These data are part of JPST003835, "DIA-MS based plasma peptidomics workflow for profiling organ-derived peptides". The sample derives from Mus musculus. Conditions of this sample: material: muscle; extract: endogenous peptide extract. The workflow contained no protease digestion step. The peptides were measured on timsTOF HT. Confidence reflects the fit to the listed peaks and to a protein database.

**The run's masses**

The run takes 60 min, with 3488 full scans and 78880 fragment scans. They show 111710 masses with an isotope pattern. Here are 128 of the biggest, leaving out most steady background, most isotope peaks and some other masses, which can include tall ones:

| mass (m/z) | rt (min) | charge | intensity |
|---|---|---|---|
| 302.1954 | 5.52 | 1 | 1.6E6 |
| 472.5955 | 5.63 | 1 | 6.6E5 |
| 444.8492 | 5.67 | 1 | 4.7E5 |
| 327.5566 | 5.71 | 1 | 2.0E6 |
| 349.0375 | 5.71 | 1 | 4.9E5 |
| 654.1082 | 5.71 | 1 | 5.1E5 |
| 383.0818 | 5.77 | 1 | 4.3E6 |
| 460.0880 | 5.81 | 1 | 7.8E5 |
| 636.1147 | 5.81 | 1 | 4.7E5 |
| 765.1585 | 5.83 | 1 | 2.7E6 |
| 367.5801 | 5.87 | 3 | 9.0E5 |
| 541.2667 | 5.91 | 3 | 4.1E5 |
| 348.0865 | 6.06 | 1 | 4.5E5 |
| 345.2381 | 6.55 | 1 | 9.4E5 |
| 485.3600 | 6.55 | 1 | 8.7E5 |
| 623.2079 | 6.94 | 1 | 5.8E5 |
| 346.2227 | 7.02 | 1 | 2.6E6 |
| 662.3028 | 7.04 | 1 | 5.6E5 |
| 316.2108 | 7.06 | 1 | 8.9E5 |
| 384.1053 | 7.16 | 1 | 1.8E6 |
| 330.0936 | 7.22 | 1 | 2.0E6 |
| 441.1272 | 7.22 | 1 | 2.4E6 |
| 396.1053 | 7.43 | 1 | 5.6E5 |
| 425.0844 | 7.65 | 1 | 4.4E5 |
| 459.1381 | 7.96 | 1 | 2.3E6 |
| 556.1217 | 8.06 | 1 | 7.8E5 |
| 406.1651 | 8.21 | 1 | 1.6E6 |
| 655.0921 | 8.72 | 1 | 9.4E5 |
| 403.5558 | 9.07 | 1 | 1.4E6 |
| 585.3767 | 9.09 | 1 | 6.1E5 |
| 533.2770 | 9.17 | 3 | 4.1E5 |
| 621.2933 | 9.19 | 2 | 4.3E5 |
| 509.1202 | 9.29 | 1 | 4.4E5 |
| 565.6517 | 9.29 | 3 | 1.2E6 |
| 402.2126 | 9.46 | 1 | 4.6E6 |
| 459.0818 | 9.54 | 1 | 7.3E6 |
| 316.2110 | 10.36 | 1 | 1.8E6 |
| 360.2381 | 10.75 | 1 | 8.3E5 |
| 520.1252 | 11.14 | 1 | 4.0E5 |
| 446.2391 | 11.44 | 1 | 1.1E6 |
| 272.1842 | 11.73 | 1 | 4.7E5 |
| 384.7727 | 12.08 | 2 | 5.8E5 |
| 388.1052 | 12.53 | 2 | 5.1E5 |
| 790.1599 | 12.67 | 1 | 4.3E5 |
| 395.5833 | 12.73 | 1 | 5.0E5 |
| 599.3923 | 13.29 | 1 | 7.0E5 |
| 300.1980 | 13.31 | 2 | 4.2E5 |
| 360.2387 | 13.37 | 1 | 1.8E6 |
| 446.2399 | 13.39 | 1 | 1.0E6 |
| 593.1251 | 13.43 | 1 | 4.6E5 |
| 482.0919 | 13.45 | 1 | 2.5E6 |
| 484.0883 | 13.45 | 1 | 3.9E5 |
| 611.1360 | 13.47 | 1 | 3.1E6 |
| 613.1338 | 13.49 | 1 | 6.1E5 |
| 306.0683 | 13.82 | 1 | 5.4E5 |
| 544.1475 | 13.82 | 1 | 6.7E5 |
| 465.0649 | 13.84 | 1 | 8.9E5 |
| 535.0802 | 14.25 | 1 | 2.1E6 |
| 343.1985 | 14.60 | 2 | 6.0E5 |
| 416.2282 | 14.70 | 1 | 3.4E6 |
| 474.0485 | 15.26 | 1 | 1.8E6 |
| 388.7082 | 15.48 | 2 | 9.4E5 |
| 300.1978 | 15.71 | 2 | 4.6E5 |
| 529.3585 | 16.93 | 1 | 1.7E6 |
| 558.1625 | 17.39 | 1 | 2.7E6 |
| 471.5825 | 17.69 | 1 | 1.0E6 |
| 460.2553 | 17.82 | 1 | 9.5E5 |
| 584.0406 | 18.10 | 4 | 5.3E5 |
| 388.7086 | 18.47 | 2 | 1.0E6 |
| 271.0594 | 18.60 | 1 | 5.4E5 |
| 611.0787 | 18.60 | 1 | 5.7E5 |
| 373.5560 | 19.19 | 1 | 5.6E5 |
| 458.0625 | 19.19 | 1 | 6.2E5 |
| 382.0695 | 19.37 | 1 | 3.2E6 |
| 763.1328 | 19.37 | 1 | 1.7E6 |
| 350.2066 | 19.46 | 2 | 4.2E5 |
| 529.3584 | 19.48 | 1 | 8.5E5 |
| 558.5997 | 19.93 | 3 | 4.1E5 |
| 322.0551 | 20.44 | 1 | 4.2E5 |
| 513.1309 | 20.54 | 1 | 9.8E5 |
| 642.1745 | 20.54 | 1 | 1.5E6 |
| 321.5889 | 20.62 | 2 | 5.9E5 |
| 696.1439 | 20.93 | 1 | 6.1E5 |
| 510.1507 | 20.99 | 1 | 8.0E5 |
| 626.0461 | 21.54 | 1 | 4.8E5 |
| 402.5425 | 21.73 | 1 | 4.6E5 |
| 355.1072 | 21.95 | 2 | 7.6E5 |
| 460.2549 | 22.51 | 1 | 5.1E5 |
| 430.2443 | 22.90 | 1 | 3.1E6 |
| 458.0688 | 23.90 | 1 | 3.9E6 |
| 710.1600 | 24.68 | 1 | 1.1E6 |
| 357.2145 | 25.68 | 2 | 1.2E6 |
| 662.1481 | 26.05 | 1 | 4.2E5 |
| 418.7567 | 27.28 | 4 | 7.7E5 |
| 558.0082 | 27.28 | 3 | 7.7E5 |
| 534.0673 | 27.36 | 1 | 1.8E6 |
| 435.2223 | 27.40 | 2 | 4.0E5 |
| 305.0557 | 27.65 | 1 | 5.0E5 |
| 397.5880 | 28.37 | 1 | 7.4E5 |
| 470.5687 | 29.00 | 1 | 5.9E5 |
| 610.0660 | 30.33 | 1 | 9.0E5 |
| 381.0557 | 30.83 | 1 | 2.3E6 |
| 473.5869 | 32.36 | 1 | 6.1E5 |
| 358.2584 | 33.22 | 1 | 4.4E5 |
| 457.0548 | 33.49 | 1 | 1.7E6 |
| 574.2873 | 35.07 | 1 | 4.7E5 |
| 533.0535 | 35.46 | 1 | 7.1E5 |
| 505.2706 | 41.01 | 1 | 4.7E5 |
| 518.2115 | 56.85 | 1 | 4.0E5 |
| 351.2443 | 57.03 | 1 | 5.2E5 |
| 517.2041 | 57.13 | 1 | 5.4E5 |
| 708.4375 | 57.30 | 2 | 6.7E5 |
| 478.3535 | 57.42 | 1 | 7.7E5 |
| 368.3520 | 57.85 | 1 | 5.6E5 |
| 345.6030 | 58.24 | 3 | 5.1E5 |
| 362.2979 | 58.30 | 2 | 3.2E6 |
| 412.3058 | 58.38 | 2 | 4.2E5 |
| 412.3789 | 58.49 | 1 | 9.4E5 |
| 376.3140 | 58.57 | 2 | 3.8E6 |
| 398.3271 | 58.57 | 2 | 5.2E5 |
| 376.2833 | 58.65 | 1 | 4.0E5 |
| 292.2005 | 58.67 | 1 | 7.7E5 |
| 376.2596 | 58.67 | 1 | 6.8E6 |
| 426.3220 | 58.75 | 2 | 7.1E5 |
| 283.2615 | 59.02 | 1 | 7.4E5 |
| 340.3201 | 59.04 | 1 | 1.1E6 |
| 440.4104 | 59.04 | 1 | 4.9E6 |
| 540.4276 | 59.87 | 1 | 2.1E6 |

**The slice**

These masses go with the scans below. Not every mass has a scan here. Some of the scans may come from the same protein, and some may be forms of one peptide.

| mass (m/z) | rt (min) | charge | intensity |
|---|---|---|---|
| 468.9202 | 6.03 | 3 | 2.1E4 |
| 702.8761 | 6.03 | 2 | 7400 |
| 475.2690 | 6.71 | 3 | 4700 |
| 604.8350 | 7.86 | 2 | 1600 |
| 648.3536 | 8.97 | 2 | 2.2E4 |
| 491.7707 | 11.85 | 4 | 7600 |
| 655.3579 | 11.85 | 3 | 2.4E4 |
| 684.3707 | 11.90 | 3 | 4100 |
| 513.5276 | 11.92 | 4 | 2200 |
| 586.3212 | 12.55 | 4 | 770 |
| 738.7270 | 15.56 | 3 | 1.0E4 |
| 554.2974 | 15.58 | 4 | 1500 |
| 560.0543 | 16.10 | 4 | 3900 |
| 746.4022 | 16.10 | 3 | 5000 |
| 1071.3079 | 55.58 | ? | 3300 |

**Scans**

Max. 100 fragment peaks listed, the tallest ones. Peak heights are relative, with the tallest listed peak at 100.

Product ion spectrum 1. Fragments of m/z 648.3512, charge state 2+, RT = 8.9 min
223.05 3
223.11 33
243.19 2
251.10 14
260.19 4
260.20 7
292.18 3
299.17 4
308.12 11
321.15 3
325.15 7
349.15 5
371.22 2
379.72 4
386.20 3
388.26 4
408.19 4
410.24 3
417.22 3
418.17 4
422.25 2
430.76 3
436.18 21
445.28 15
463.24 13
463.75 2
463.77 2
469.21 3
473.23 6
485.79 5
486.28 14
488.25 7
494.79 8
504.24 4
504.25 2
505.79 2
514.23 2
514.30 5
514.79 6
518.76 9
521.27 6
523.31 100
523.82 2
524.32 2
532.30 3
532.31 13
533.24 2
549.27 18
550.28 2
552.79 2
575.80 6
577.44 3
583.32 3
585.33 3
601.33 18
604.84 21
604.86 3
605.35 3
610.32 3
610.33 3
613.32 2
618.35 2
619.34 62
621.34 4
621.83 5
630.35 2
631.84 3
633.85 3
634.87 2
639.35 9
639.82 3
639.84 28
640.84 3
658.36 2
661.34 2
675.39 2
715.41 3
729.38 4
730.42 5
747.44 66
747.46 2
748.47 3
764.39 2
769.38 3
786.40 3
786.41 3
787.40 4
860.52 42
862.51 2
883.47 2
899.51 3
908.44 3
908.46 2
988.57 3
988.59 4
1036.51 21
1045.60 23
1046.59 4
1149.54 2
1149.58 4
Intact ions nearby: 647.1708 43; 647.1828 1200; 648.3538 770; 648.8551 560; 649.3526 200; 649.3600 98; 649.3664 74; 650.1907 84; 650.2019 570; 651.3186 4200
Interpretation: SYGQLKSSGQLK
Confidence in the match: 99%
Other candidates: none in contention
Source protein: Svs2 protein (Semg1, Q3B802)
Fragment assignments: 260.20: y2+, 388.26: y3+, 445.28: y4+, 532.31: y5+, 619.34: y6+, 747.44: y7+, 860.52: y8+, 430.76: y8++, 988.57: y9+, 494.79: y9++, 1045.60: y10+, 523.31: y10++, 604.84: y11++, 251.10: b2+, 308.12: b3+, 436.18: b4+, 549.27: b5+, 764.39: b7+, 908.44: b9+, 1036.51: b10+, 518.76: b10++, 1149.58: b11+, 371.22: y3-NH3+, 514.30: y5-H2O+, 601.33: y6-H2O+, 422.25: y8-NH3++, 485.79: y9-H2O++, 486.28: y9-NH3++, 514.79: y10-NH3++, 418.17: b4-H2O+, 417.22: b8-H2O++, 223.11: a2+, 408.19: a4+, 521.27: a5+, 639.35: parent-H2O++, 639.84: parent-NH3++, 299.17: int GQL, 349.15: int YGQ, 386.20: int SGQL

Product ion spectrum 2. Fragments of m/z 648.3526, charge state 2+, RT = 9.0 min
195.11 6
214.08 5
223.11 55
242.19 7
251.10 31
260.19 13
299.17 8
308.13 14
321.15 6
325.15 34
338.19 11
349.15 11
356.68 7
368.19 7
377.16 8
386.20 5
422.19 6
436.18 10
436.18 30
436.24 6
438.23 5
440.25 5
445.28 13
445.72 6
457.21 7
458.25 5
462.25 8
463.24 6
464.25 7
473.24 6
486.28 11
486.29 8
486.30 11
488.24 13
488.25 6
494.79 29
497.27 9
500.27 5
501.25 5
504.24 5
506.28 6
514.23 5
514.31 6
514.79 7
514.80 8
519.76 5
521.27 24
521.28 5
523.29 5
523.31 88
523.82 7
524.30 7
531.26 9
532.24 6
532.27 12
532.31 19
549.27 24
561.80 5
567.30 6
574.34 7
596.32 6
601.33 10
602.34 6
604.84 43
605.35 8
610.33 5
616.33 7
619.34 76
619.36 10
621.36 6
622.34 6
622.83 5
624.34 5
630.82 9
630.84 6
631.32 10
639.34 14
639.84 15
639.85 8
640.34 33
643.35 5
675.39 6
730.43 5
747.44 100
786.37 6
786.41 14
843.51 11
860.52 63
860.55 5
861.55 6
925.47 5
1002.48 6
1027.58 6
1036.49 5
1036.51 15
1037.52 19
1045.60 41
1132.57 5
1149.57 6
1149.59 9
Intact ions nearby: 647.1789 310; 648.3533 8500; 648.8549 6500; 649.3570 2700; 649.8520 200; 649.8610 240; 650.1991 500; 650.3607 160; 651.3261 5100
The same precursor as scan 1 and at about the same time. Shared peaks include that scan's y5+, y6+, y7+, y8+, y9++, y10+, y10++ and y11++.
Interpretation: SYGQLKSSGQLK
Confidence in the match: 99%
Other candidates: none in contention
Source protein: Svs2 protein (Semg1, Q3B802)
Fragment assignments: 260.19: y2+, 445.28: y4+, 532.31: y5+, 619.34: y6+, 747.44: y7+, 860.52: y8+, 494.79: y9++, 1045.60: y10+, 523.31: y10++, 604.84: y11++, 251.10: b2+, 308.13: b3+, 436.18: b4+, 549.27: b5+, 1036.51: b10+, 1149.59: b11+, 242.19: y2-H2O+, 601.33: y6-H2O+, 486.28: y9-NH3++, 514.79: y10-NH3++, 596.32: y11-NH3++, 531.26: b5-H2O+, 532.24: b5-NH3+, 445.72: b9-H2O++, 1132.57: b11-NH3+, 223.11: a2+, 521.27: a5+, 639.34: parent-H2O++, 639.84: parent-NH3++, 299.17: int GQL, 349.15: int YGQ, 1037.52: b10+ M+1

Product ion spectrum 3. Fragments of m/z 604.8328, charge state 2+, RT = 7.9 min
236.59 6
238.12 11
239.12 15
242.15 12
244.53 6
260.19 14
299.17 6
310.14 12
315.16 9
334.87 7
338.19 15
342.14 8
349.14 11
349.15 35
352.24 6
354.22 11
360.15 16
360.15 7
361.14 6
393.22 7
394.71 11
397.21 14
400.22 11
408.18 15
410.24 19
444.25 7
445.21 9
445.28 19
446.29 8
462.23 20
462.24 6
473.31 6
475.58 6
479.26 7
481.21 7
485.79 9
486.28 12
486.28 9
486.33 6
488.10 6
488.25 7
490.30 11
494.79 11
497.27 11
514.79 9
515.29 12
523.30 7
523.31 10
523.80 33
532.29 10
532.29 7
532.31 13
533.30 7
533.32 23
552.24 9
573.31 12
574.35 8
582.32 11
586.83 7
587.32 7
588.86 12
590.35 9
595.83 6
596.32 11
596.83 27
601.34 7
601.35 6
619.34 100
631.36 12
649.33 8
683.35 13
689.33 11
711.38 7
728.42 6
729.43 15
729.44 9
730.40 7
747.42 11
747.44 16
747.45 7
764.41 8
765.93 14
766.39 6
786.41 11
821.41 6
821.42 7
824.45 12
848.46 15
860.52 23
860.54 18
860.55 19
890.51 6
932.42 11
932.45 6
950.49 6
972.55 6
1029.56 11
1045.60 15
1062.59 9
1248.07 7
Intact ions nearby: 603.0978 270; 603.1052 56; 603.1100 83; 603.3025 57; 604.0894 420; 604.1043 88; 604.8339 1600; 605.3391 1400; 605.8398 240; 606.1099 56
Compared with scan 1, this peptide measures about 87.04 Da lighter. Recurring here: that scan's y4+, y5+, y6+, y7+, y8+, y9++, y10+ and y10++. Shifted by that mass: that scan's b4+ to 349.15 (b3+ here), b5+ to 462.23 (b4+ here), b9+ to 821.41 (b8+ here).
Interpretation: YGQLKSSGQLK
Confidence in the match: 99%
Other candidates: none in contention
Source protein: Svs2 protein (Semg1, Q3B802)
Fragment assignments: 260.19: y2+, 445.28: y4+, 532.31: y5+, 619.34: y6+, 747.44: y7+, 860.52: y8+, 494.79: y9++, 1045.60: y10+, 523.30: y10++, 349.15: b3+, 462.23: b4+, 821.41: b8+, 515.29: y5-NH3+, 601.34: y6-H2O+, 729.43: y7-H2O+, 730.40: y7-NH3+, 485.79: y9-H2O++, 486.28: y9-NH3++, 514.79: y10-NH3++, 445.21: b4-NH3+, 573.31: b5-NH3+, 932.45: b9-NH3+, 595.83: parent-H2O++, 596.32: parent-NH3++, 299.17: int GQL, 360.15: int SSGQ, 486.28: y9-H2O++ M+1

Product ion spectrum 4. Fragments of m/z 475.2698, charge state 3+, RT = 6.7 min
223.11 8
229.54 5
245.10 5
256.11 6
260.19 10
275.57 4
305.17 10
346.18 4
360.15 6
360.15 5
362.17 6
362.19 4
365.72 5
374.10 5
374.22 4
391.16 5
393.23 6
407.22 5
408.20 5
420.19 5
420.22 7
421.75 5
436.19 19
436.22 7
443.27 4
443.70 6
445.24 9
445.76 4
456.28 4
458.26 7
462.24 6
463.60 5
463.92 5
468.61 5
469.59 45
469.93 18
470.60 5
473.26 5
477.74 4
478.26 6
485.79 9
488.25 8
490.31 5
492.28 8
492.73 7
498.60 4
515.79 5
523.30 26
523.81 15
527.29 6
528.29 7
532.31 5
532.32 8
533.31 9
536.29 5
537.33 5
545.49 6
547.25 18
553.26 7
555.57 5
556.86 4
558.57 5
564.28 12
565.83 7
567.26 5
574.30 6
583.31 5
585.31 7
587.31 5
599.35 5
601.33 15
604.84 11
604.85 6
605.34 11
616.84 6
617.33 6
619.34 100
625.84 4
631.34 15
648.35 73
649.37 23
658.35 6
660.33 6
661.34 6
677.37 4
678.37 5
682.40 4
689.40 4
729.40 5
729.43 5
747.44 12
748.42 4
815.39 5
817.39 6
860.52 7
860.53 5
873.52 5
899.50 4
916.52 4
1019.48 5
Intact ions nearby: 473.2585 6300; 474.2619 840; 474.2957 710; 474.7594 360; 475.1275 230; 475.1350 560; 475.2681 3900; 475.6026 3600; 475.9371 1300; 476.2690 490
Against scan 2, the neutral mass is about 128.10 Da heavier. Shared peaks include that scan's y2+, y5+, y6+, y7+, y8+, y10++ and y11++. Moved by the same mass: that scan's b3+ to 436.22 (b4+ here), b4+ to 564.28 (b5+ here), b5+ to 677.37 (b6+ here).
Interpretation: KSYGQLKSSGQLK
Confidence in the match: 99%
Other candidates: none in contention
Source protein: Svs2 protein (Semg1, Q3B802)
Fragment assignments: 260.19: y2+, 532.31: y5+, 619.34: y6+, 747.44: y7+, 374.22: y7++, 860.52: y8+, 523.30: y10++, 604.84: y11++, 648.35: y12++, 436.22: b4+, 564.28: b5+, 677.37: b6+, 601.33: y6-H2O+, 729.43: y7-H2O+, 485.79: y9-H2O++, 362.17: b3-NH3+, 547.25: b5-NH3+, 660.33: b6-NH3+, 574.30: b11-NH3++, 536.29: a5+, 649.37: a6+, 469.59: parent-NH3+++, 360.15: int SSGQ, 462.24: int YGQL, 605.34: y11++ M+1

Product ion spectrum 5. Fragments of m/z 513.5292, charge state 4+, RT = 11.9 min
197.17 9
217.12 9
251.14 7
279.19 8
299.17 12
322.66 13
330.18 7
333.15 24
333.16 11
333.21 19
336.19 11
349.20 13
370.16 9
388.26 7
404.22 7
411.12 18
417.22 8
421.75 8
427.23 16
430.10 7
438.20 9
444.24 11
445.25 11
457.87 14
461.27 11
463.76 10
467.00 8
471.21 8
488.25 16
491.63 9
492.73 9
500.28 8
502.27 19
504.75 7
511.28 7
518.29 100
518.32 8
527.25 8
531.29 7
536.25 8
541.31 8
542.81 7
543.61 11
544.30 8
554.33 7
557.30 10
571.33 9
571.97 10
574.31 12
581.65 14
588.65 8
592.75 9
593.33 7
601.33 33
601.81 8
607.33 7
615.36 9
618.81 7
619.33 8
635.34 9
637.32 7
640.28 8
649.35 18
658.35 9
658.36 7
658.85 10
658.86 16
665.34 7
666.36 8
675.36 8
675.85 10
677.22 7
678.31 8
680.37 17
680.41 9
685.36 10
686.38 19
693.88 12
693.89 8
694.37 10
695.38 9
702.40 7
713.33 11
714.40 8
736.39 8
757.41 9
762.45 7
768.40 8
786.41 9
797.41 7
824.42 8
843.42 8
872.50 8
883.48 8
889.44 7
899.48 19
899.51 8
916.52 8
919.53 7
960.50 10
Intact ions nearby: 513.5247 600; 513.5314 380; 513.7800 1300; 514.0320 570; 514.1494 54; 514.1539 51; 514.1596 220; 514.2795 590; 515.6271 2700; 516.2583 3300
Interpretation: GQLKSSGQLKSGGSAFGQVKS
Confidence in the match: 99%
Other candidates: none in contention
Source protein: Svs2 protein (Semg1, Q3B802)
Fragment assignments: 333.21: y3+, 461.27: y4+, 518.29: y5+, 736.39: y7+, 665.34: y20+++, 299.17: b3+, 601.33: b6+, 658.35: b7+, 786.41: b8+, 899.48: b9+, 693.88: b15++, 649.35: b20+++, 217.12: y2-NH3+, 444.24: y4-NH3+, 500.28: y5-H2O+, 251.14: y5-NH3++, 768.40: b8-H2O+, 685.36: b15-NH3++, 333.15: int FGQ

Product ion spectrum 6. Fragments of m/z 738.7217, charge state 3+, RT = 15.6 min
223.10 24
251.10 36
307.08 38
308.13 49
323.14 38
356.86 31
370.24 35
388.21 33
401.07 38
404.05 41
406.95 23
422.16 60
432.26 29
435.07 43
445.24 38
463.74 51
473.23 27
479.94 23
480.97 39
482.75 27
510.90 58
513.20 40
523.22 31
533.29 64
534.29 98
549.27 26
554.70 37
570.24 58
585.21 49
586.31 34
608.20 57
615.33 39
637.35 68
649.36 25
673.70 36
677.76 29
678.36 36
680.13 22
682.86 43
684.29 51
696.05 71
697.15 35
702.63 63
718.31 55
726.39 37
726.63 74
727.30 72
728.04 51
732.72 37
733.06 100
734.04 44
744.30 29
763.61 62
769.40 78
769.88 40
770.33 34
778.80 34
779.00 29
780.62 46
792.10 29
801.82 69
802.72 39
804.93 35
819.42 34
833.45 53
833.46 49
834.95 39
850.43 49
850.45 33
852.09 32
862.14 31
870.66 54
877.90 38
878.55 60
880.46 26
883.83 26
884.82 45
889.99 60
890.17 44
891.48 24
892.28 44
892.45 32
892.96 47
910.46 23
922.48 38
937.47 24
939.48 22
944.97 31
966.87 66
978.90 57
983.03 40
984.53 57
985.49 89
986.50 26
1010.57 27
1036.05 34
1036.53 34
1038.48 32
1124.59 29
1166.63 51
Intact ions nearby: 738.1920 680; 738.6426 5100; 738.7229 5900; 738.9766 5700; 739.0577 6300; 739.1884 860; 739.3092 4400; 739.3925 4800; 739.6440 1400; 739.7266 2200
Against scan 2, this peptide measures about 918.45 Da heavier. Shared peaks include scan 2's b2+, b3+, b5+ and b10+.
Interpretation: SYGQLKSSGQLKSGGSAFGQVK
Confidence in the match: 90%
Other candidates: none in contention
Source protein: Svs2 protein (Semg1, Q3B802)
Fragment assignments: 649.36: y6+, 850.43: y9+, 937.47: y10+, 533.29: y11++, 769.40: y16++, 833.45: y17++, 889.99: y18++, 251.10: b2+, 308.13: b3+, 549.27: b5+, 1036.53: b10+, 682.86: b13++, 892.45: b18++, 388.21: y8-H2O++, 732.72: parent-H2O+++

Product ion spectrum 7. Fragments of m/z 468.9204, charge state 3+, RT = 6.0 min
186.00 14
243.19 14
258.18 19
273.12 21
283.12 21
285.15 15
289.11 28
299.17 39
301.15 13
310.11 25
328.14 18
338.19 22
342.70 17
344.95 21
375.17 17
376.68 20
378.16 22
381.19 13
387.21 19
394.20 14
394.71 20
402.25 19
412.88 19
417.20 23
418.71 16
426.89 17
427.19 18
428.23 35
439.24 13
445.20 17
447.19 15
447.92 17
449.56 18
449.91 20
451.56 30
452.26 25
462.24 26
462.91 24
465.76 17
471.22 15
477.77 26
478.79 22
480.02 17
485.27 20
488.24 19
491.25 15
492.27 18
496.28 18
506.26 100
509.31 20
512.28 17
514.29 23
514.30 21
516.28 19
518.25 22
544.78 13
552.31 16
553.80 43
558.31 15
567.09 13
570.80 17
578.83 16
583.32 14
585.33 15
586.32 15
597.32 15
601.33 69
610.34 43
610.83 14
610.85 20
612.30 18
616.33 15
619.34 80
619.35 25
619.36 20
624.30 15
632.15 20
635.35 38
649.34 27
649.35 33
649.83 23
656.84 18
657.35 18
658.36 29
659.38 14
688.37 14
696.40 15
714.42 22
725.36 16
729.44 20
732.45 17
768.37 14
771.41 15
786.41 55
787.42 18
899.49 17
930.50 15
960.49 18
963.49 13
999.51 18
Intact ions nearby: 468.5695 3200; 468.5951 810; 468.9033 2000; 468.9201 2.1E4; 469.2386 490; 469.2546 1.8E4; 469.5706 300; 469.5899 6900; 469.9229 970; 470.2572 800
Compared with scan 5, the neutral mass is about 646.35 Da lighter. Shared peaks include scan 5's b3+, b6+, b7+, b8+ and b9+.
Interpretation: GQLKSSGQLKSGGSA
Confidence in the match: 99%
Other candidates: none in contention
Source protein: Svs2 protein (Semg1, Q3B802)
Fragment assignments: 378.16: y5+, 506.26: y6+, 619.34: y7+, 553.80: y12++, 610.34: y13++, 449.91: y14+++, 299.17: b3+, 514.30: b5+, 601.33: b6+, 658.36: b7+, 786.41: b8+, 899.49: b9+, 586.32: b12++, 273.12: y4-H2O+, 488.24: y6-H2O+, 394.20: y9-NH3++, 960.49: y11-H2O+, 544.78: y12-H2O++, 496.28: b5-H2O+, 583.32: b6-H2O+, 649.34: b14-H2O++, 649.83: b14-NH3++, 462.91: parent-H2O+++

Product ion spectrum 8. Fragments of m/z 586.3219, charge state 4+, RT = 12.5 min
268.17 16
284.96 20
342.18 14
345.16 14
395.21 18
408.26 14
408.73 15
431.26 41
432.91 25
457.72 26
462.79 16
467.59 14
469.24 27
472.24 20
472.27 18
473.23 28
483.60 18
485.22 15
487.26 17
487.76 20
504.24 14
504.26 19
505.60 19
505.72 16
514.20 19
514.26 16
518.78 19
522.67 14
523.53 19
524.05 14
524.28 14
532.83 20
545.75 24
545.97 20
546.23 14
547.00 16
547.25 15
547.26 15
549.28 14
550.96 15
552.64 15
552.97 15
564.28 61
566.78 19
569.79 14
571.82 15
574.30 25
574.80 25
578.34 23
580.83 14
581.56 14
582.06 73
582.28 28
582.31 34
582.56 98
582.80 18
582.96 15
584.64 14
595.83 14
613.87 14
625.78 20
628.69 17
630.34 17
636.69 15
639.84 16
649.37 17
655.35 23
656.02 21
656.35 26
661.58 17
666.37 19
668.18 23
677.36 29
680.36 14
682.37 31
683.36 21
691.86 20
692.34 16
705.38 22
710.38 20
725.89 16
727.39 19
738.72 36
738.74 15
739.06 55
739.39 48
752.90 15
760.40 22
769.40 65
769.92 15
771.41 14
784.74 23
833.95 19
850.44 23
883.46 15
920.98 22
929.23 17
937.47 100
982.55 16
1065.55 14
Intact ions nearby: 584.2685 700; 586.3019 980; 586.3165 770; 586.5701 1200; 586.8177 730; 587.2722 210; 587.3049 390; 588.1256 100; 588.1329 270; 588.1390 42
Against scan 6, the neutral mass is about 128.12 Da heavier. Recurring here: that scan's y6+, y9+, y10+ and y16++.
Interpretation: KSYGQLKSSGQLKSGGSAFGQVK
Confidence in the match: 99%
Other candidates: none in contention
Source protein: Svs2 protein (Semg1, Q3B802)
Fragment assignments: 431.26: y4+, 578.34: y5+, 649.37: y6+, 850.44: y9+, 937.47: y10+, 469.24: y10++, 1065.55: y11+, 682.37: y14++, 725.89: y15++, 769.40: y16++, 982.55: y20++, 655.35: y20+++, 738.72: y22+++, 564.28: b5+, 677.36: b6+, 518.78: b10++, 582.80: b11++, 524.28: y11-H2O++, 580.83: y12-H2O++, 760.40: y16-H2O++, 547.25: b5-NH3+, 574.30: b11-NH3++, 630.34: b12-H2O++, 582.06: parent-NH3++++, 574.80: b11-NH3++ M+1, 582.31: parent-NH3++++ M+1, 739.06: y22+++ M+1

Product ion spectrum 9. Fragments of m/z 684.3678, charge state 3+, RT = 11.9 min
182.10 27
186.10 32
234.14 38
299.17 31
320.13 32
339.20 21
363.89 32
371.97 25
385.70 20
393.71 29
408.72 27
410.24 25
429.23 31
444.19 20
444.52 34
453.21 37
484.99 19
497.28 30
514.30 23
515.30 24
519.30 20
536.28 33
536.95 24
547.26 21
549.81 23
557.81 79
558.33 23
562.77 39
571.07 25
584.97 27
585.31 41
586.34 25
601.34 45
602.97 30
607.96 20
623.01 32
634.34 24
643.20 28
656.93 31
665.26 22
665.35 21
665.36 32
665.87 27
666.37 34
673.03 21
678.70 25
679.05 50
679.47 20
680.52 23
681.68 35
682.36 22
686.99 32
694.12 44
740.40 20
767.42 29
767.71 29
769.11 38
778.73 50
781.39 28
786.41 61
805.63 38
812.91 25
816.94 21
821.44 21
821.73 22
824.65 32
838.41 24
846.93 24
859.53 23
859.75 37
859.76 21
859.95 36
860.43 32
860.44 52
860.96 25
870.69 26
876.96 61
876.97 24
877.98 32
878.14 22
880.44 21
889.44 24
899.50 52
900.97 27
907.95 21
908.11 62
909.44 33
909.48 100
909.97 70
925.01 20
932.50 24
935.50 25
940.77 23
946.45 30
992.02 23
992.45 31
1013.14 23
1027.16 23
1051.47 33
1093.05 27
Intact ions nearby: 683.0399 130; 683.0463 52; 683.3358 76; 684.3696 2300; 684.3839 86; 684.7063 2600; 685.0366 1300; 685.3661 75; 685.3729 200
The same neutral mass as scan 5, at another charge and at about the same time. Recurring here: that scan's b3+, b6+, b8+ and b9+.
Interpretation: GQLKSSGQLKSGGSAFGQVKS
Confidence in the match: 99%
Other candidates: none in contention
Source protein: Svs2 protein (Semg1, Q3B802)
Fragment assignments: 234.14: y2+, 665.36: y6+, 880.44: y9+, 812.91: y17++, 876.96: y18++, 299.17: b3+, 514.30: b5+, 601.34: b6+, 786.41: b8+, 393.71: b8++, 899.50: b9+, 557.81: b11++, 586.34: b12++, 767.42: b16++, 859.95: b18++, 909.48: b19++, 925.01: y19-NH3++, 410.24: b4-NH3+, 900.97: b19-NH3++, 678.70: parent-NH3+++, 860.44: b18++ M+1

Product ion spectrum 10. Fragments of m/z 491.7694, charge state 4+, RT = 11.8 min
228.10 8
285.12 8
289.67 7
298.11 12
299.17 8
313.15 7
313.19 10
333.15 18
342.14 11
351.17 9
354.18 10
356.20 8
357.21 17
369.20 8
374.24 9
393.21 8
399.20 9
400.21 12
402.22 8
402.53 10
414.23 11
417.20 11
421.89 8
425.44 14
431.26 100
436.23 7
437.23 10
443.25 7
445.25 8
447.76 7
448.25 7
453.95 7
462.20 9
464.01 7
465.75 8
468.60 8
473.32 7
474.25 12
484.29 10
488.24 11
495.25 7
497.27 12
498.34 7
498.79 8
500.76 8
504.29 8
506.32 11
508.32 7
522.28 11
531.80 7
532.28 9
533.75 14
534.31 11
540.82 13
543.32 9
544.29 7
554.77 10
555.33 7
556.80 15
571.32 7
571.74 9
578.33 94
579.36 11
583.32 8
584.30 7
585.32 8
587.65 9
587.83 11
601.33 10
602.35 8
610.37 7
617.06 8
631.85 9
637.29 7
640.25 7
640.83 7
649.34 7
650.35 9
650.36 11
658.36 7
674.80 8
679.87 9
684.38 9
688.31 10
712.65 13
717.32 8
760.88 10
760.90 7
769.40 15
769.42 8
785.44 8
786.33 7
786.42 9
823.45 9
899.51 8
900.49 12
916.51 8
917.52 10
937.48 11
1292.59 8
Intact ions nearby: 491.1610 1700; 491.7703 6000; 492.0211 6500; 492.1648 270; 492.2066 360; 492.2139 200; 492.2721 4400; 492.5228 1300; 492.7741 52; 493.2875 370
Compared with scan 9, this peptide measures about 87.03 Da lighter. The peaks in common include scan 9's b3+, b6+, b8+ and b9+. Moved by the same mass, divided by the ion's charge: scan 9's y6+ to 578.33 (y5+ here), y17++ to 769.40 (y16++ here).
Interpretation: GQLKSSGQLKSGGSAFGQVK
Confidence in the match: 99%
Other candidates: none in contention
Source protein: Svs2 protein (Semg1, Q3B802)
Fragment assignments: 374.24: y3+, 431.26: y4+, 578.33: y5+, 289.67: y5++, 937.48: y10+, 769.40: y16++, 299.17: b3+, 601.33: b6+, 658.36: b7+, 786.42: b8+, 899.51: b9+, 357.21: y3-NH3+, 414.23: y4-NH3+, 417.20: y9-NH3++, 760.88: y16-NH3++, 497.27: b5-NH3+, 583.32: b6-H2O+, 584.30: b6-NH3+, 649.34: b14-H2O++, 900.49: b19-H2O++, 333.15: int FGQ

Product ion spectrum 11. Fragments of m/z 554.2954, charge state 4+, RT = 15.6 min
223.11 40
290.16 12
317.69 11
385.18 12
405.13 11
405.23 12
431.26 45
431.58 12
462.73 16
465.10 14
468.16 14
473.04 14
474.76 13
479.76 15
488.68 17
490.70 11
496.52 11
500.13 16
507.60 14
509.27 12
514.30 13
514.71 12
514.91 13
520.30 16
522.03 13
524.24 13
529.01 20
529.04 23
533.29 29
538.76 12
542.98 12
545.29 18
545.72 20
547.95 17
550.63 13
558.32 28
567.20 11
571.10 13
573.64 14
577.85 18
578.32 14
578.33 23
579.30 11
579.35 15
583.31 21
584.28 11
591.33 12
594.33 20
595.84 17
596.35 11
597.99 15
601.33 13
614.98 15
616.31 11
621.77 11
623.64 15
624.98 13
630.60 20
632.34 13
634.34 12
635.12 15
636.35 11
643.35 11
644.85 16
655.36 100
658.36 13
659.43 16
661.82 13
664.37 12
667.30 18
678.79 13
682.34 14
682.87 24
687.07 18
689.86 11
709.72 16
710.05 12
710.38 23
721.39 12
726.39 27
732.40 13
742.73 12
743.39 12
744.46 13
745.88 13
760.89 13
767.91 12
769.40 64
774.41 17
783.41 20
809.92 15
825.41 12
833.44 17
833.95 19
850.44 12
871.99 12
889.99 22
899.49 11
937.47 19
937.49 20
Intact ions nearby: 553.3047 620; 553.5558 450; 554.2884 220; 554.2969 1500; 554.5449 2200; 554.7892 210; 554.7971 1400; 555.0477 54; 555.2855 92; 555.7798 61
Same neutral mass as scan 6, at another charge and at about the same time. Recurring here: scan 6's b13++, y9+, y10+, y11++, y16++, y17++ and y18++.
Interpretation: SYGQLKSSGQLKSGGSAFGQVK
Confidence in the match: 99%
Other candidates: none in contention
Source protein: Svs2 protein (Semg1, Q3B802)
Fragment assignments: 431.26: y4+, 578.33: y5+, 850.44: y9+, 937.47: y10+, 533.29: y11++, 769.40: y16++, 833.44: y17++, 889.99: y18++, 636.35: y19+++, 655.36: y20+++, 709.72: y21+++, 682.87: b13++, 783.41: b16++, 632.34: y6-NH3+, 644.85: y13-H2O++, 760.89: y16-NH3++, 774.41: b16-H2O++, 809.92: b17-H2O++, 223.11: a2+, 833.95: y17++ M+1

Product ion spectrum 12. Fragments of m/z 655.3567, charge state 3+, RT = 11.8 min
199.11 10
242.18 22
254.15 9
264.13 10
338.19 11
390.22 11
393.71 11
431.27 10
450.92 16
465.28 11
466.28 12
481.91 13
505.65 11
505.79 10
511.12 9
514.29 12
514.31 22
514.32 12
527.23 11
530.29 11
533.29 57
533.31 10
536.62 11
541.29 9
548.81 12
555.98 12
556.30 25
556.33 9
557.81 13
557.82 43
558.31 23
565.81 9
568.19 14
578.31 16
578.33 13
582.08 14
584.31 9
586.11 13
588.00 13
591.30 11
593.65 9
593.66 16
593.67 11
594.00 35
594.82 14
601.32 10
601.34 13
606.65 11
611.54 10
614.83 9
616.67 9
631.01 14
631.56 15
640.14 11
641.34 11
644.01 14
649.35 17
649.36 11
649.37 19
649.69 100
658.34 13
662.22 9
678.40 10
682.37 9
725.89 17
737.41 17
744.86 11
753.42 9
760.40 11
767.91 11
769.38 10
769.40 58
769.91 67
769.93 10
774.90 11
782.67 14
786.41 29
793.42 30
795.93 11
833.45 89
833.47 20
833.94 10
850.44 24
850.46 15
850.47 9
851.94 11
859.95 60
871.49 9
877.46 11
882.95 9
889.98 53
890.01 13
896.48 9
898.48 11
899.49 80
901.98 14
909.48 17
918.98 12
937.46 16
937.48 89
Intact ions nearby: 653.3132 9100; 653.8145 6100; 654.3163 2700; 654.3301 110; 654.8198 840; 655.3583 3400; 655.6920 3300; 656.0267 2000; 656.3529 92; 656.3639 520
The same neutral mass as scan 10, at another charge and at about the same time. The peaks in common include scan 10's b6+, b8+, b9+, y4+, y5+, y10+ and y16++.
Interpretation: GQLKSSGQLKSGGSAFGQVK
Confidence in the match: 99%
Other candidates: none in contention
Source protein: Svs2 protein (Semg1, Q3B802)
Fragment assignments: 431.27: y4+, 578.33: y5+, 649.37: y6+, 793.42: y8+, 850.44: y9+, 937.48: y10+, 533.29: y11++, 682.37: y14++, 725.89: y15++, 769.40: y16++, 833.45: y17++, 889.98: y18++, 514.29: b5+, 601.32: b6+, 658.34: b7+, 786.41: b8+, 393.71: b8++, 899.49: b9+, 557.81: b11++, 614.83: b13++, 859.95: b18++, 909.48: b19++, 760.40: y16-H2O++, 584.31: b6-NH3+, 769.38: b8-NH3+, 505.79: b10-NH3++, 548.81: b11-H2O++, 649.35: b14-H2O++, 649.36: parent-H2O+++, 649.69: parent-NH3+++

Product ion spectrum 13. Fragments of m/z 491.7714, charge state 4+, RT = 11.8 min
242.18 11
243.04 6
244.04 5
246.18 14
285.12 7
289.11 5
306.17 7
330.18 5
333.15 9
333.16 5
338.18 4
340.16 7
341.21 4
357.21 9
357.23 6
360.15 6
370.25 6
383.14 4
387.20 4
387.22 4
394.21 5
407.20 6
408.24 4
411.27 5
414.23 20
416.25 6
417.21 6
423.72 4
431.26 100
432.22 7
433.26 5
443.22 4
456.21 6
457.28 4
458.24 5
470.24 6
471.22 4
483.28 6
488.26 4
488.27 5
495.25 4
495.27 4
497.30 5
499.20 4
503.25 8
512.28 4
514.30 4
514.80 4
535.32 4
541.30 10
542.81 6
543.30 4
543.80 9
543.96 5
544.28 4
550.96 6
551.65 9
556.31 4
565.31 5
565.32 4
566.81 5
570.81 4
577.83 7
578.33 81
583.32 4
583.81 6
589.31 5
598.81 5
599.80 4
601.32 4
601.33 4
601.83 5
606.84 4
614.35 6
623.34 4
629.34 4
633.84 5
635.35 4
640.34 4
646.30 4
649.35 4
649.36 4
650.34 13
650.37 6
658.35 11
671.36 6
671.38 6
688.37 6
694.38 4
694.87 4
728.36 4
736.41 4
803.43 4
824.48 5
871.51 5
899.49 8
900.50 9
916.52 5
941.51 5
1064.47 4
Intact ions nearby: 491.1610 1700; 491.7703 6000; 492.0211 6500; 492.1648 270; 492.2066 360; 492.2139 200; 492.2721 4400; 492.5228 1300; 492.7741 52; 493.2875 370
Same precursor as scan 10 and at about the same time. Recurring here: that scan's b6+, b7+, b9+, y4+ and y5+.
Interpretation: GQLKSSGQLKSGGSAFGQVK
Confidence in the match: 90%
Other candidates: none in contention
Source protein: Svs2 protein (Semg1, Q3B802)
Fragment assignments: 246.18: y2+, 431.26: y4+, 578.33: y5+, 649.36: y6+, 736.41: y7+, 514.30: b5+, 601.33: b6+, 658.35: b7+, 899.49: b9+, 357.21: y3-NH3+, 414.23: y4-NH3+, 417.21: y9-NH3++, 583.32: b6-H2O+, 640.34: b7-H2O+, 649.35: b14-H2O++, 330.18: int KSGG, 333.15: int FGQ, 416.25: int LKSS, 900.50: b9+ M+1

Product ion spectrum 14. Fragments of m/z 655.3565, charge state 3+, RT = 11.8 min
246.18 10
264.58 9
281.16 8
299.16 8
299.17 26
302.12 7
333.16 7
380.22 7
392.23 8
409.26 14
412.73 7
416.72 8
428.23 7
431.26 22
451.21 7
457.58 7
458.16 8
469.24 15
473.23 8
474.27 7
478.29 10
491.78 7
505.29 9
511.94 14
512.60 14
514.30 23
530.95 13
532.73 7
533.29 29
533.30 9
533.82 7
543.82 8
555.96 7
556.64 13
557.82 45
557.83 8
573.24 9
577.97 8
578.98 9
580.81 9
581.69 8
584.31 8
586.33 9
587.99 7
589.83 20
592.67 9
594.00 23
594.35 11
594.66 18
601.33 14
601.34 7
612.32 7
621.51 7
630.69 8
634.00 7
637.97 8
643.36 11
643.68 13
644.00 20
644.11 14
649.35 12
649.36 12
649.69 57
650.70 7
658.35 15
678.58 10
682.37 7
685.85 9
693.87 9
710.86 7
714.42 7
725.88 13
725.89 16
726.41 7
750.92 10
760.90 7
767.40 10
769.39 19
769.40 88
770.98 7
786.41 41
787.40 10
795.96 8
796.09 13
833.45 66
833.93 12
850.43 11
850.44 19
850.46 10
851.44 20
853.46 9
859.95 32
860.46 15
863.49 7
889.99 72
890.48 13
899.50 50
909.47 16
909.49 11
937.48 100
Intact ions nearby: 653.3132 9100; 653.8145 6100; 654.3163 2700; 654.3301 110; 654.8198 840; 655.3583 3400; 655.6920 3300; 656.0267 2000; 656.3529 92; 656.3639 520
Same precursor as scan 12 and at about the same time. Shared peaks include that scan's y9+, y10+, y11++, y14++, y15++, y16++, y17++ and y18++.
Interpretation: GQLKSSGQLKSGGSAFGQVK
Confidence in the match: 99%
Other candidates: none in contention
Source protein: Svs2 protein (Semg1, Q3B802)
Fragment assignments: 246.18: y2+, 431.26: y4+, 649.36: y6+, 850.44: y9+, 937.48: y10+, 469.24: y10++, 533.29: y11++, 589.83: y12++, 682.37: y14++, 725.89: y15++, 769.40: y16++, 833.45: y17++, 889.99: y18++, 299.17: b3+, 514.30: b5+, 601.33: b6+, 658.35: b7+, 786.41: b8+, 899.50: b9+, 557.82: b11++, 586.33: b12++, 693.87: b15++, 767.40: b16++, 859.95: b18++, 909.47: b19++, 281.16: y5-NH3++, 416.72: y9-H2O++, 409.26: b4-H2O+, 584.31: b6-NH3+, 769.39: b8-NH3+, 505.29: b10-H2O++, 787.40: b17-NH3++, 851.44: b18-NH3++, 649.35: parent-H2O+++, 649.69: parent-NH3+++

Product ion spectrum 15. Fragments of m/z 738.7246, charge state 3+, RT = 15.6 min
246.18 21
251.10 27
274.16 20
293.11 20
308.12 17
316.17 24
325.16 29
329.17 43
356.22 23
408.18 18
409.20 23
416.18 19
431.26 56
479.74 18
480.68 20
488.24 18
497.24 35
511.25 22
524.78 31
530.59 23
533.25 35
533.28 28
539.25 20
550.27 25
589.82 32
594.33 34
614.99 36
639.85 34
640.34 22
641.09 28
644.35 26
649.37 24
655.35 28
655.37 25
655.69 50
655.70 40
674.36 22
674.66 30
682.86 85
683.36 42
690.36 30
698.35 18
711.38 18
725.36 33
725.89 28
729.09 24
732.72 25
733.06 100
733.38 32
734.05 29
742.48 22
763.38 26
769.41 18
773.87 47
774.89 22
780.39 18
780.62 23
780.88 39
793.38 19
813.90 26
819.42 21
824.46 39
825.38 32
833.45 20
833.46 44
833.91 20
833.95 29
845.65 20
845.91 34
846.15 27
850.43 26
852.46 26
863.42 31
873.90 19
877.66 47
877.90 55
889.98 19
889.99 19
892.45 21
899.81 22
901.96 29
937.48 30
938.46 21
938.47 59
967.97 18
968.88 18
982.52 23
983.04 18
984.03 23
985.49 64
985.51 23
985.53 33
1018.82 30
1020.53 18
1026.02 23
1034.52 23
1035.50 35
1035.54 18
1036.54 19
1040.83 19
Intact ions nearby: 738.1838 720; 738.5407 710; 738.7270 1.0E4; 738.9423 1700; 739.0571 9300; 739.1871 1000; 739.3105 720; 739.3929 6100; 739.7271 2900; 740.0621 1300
Same neutral mass as scan 11, in a different charge state and at about the same time. Recurring here: scan 11's b13++, y4+, y9+, y10+, y11++, y16++, y17++ and y18++.
Interpretation: SYGQLKSSGQLKSGGSAFGQVK
Confidence in the match: 99%
Other candidates: none in contention
Source protein: Svs2 protein (Semg1, Q3B802)
Fragment assignments: 246.18: y2+, 431.26: y4+, 649.37: y6+, 850.43: y9+, 937.48: y10+, 533.28: y11++, 589.82: y12++, 725.89: y15++, 769.41: y16++, 833.45: y17++, 889.99: y18++, 982.52: y20++, 251.10: b2+, 308.12: b3+, 682.86: b13++, 711.38: b14++, 892.45: b18++, 1034.52: b21++, 524.78: y11-NH3++, 824.46: y17-H2O++, 674.36: b13-NH3++, 774.89: b16-NH3++, 1026.02: b21-NH3++, 732.72: parent-H2O+++, 733.06: parent-NH3+++, 833.95: y17++ M+1

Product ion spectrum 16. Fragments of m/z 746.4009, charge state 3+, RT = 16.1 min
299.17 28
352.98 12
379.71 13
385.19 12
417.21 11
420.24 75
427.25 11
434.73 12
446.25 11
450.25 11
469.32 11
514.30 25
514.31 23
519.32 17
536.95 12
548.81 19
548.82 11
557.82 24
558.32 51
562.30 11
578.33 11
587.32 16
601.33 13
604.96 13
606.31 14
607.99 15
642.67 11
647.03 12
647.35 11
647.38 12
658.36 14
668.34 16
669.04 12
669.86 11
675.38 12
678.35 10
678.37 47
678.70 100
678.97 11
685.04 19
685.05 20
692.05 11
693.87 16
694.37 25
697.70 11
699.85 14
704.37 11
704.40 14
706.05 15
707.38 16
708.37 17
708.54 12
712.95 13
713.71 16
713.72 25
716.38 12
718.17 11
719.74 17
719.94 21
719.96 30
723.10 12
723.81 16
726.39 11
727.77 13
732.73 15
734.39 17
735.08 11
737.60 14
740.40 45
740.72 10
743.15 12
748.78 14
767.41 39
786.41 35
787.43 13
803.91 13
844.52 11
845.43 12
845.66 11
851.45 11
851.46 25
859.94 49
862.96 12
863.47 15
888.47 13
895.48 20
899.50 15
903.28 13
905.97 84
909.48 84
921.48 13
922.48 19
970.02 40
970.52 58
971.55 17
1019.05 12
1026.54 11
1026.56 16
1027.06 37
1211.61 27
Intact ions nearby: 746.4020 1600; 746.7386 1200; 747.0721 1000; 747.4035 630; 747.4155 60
Compared with scan 5, the neutral mass is about 186.09 Da heavier. The peaks in common include that scan's b3+, b6+, b7+, b8+, b9+ and b15++. Moved by the same mass: scan 5's y3+ to 519.32 (y5+ here), y4+ to 647.38 (y6+ here), y5+ to 704.40 (y7+ here), y7+ to 922.48 (y9+ here).
Interpretation: GQLKSSGQLKSGGSAFGQVKSSV
Confidence in the match: 99%
Other candidates: none in contention
Source protein: Svs2 protein (Semg1, Q3B802)
Fragment assignments: 420.24: y4+, 519.32: y5+, 647.38: y6+, 704.40: y7+, 851.46: y8+, 922.48: y9+, 669.86: y14++, 726.39: y15++, 905.97: y19++, 970.02: y20++, 1026.56: y21++, 299.17: b3+, 514.30: b5+, 601.33: b6+, 658.36: b7+, 786.41: b8+, 899.50: b9+, 450.25: b9++, 557.82: b11++, 693.87: b15++, 767.41: b16++, 859.94: b18++, 909.48: b19++, 385.19: b8-NH3++, 548.81: b11-H2O++, 851.45: b18-NH3++, 740.40: parent-H2O+++, 740.72: parent-NH3+++, 694.37: b15++ M+1, 1027.06: y21++ M+1

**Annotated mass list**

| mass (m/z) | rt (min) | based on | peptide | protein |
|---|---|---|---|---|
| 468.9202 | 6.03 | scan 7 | GQLKSSGQLKSGGSA | Semg1 |
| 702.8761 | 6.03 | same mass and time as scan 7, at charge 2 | GQLKSSGQLKSGGSA | Semg1 |
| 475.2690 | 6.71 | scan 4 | KSYGQLKSSGQLK | Semg1 |
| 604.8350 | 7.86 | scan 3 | YGQLKSSGQLK | Semg1 |
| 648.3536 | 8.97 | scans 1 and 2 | SYGQLKSSGQLK | Semg1 |
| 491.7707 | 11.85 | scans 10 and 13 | GQLKSSGQLKSGGSAFGQVK | Semg1 |
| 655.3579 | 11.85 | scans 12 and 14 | GQLKSSGQLKSGGSAFGQVK | Semg1 |
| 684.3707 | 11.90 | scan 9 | GQLKSSGQLKSGGSAFGQVKS | Semg1 |
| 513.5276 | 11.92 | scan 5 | GQLKSSGQLKSGGSAFGQVKS | Semg1 |
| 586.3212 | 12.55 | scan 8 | KSYGQLKSSGQLKSGGSAFGQVK | Semg1 |
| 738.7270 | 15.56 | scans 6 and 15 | SYGQLKSSGQLKSGGSAFGQVK | Semg1 |
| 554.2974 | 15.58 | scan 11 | SYGQLKSSGQLKSGGSAFGQVK | Semg1 |
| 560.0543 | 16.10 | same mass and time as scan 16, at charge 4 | GQLKSSGQLKSGGSAFGQVKSSV | Semg1 |
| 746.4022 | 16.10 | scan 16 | GQLKSSGQLKSGGSAFGQVKSSV | Semg1 |
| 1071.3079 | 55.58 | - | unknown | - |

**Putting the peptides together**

- Scans 1, 2, 3, 4, 5, 6, 7, 8, 9, 10, 11, 12, 13, 14, 15 and 16: 9 peptides of Svs2 protein (Semg1, Q3B802). These scans cover residues 171-196 of its 409 residues.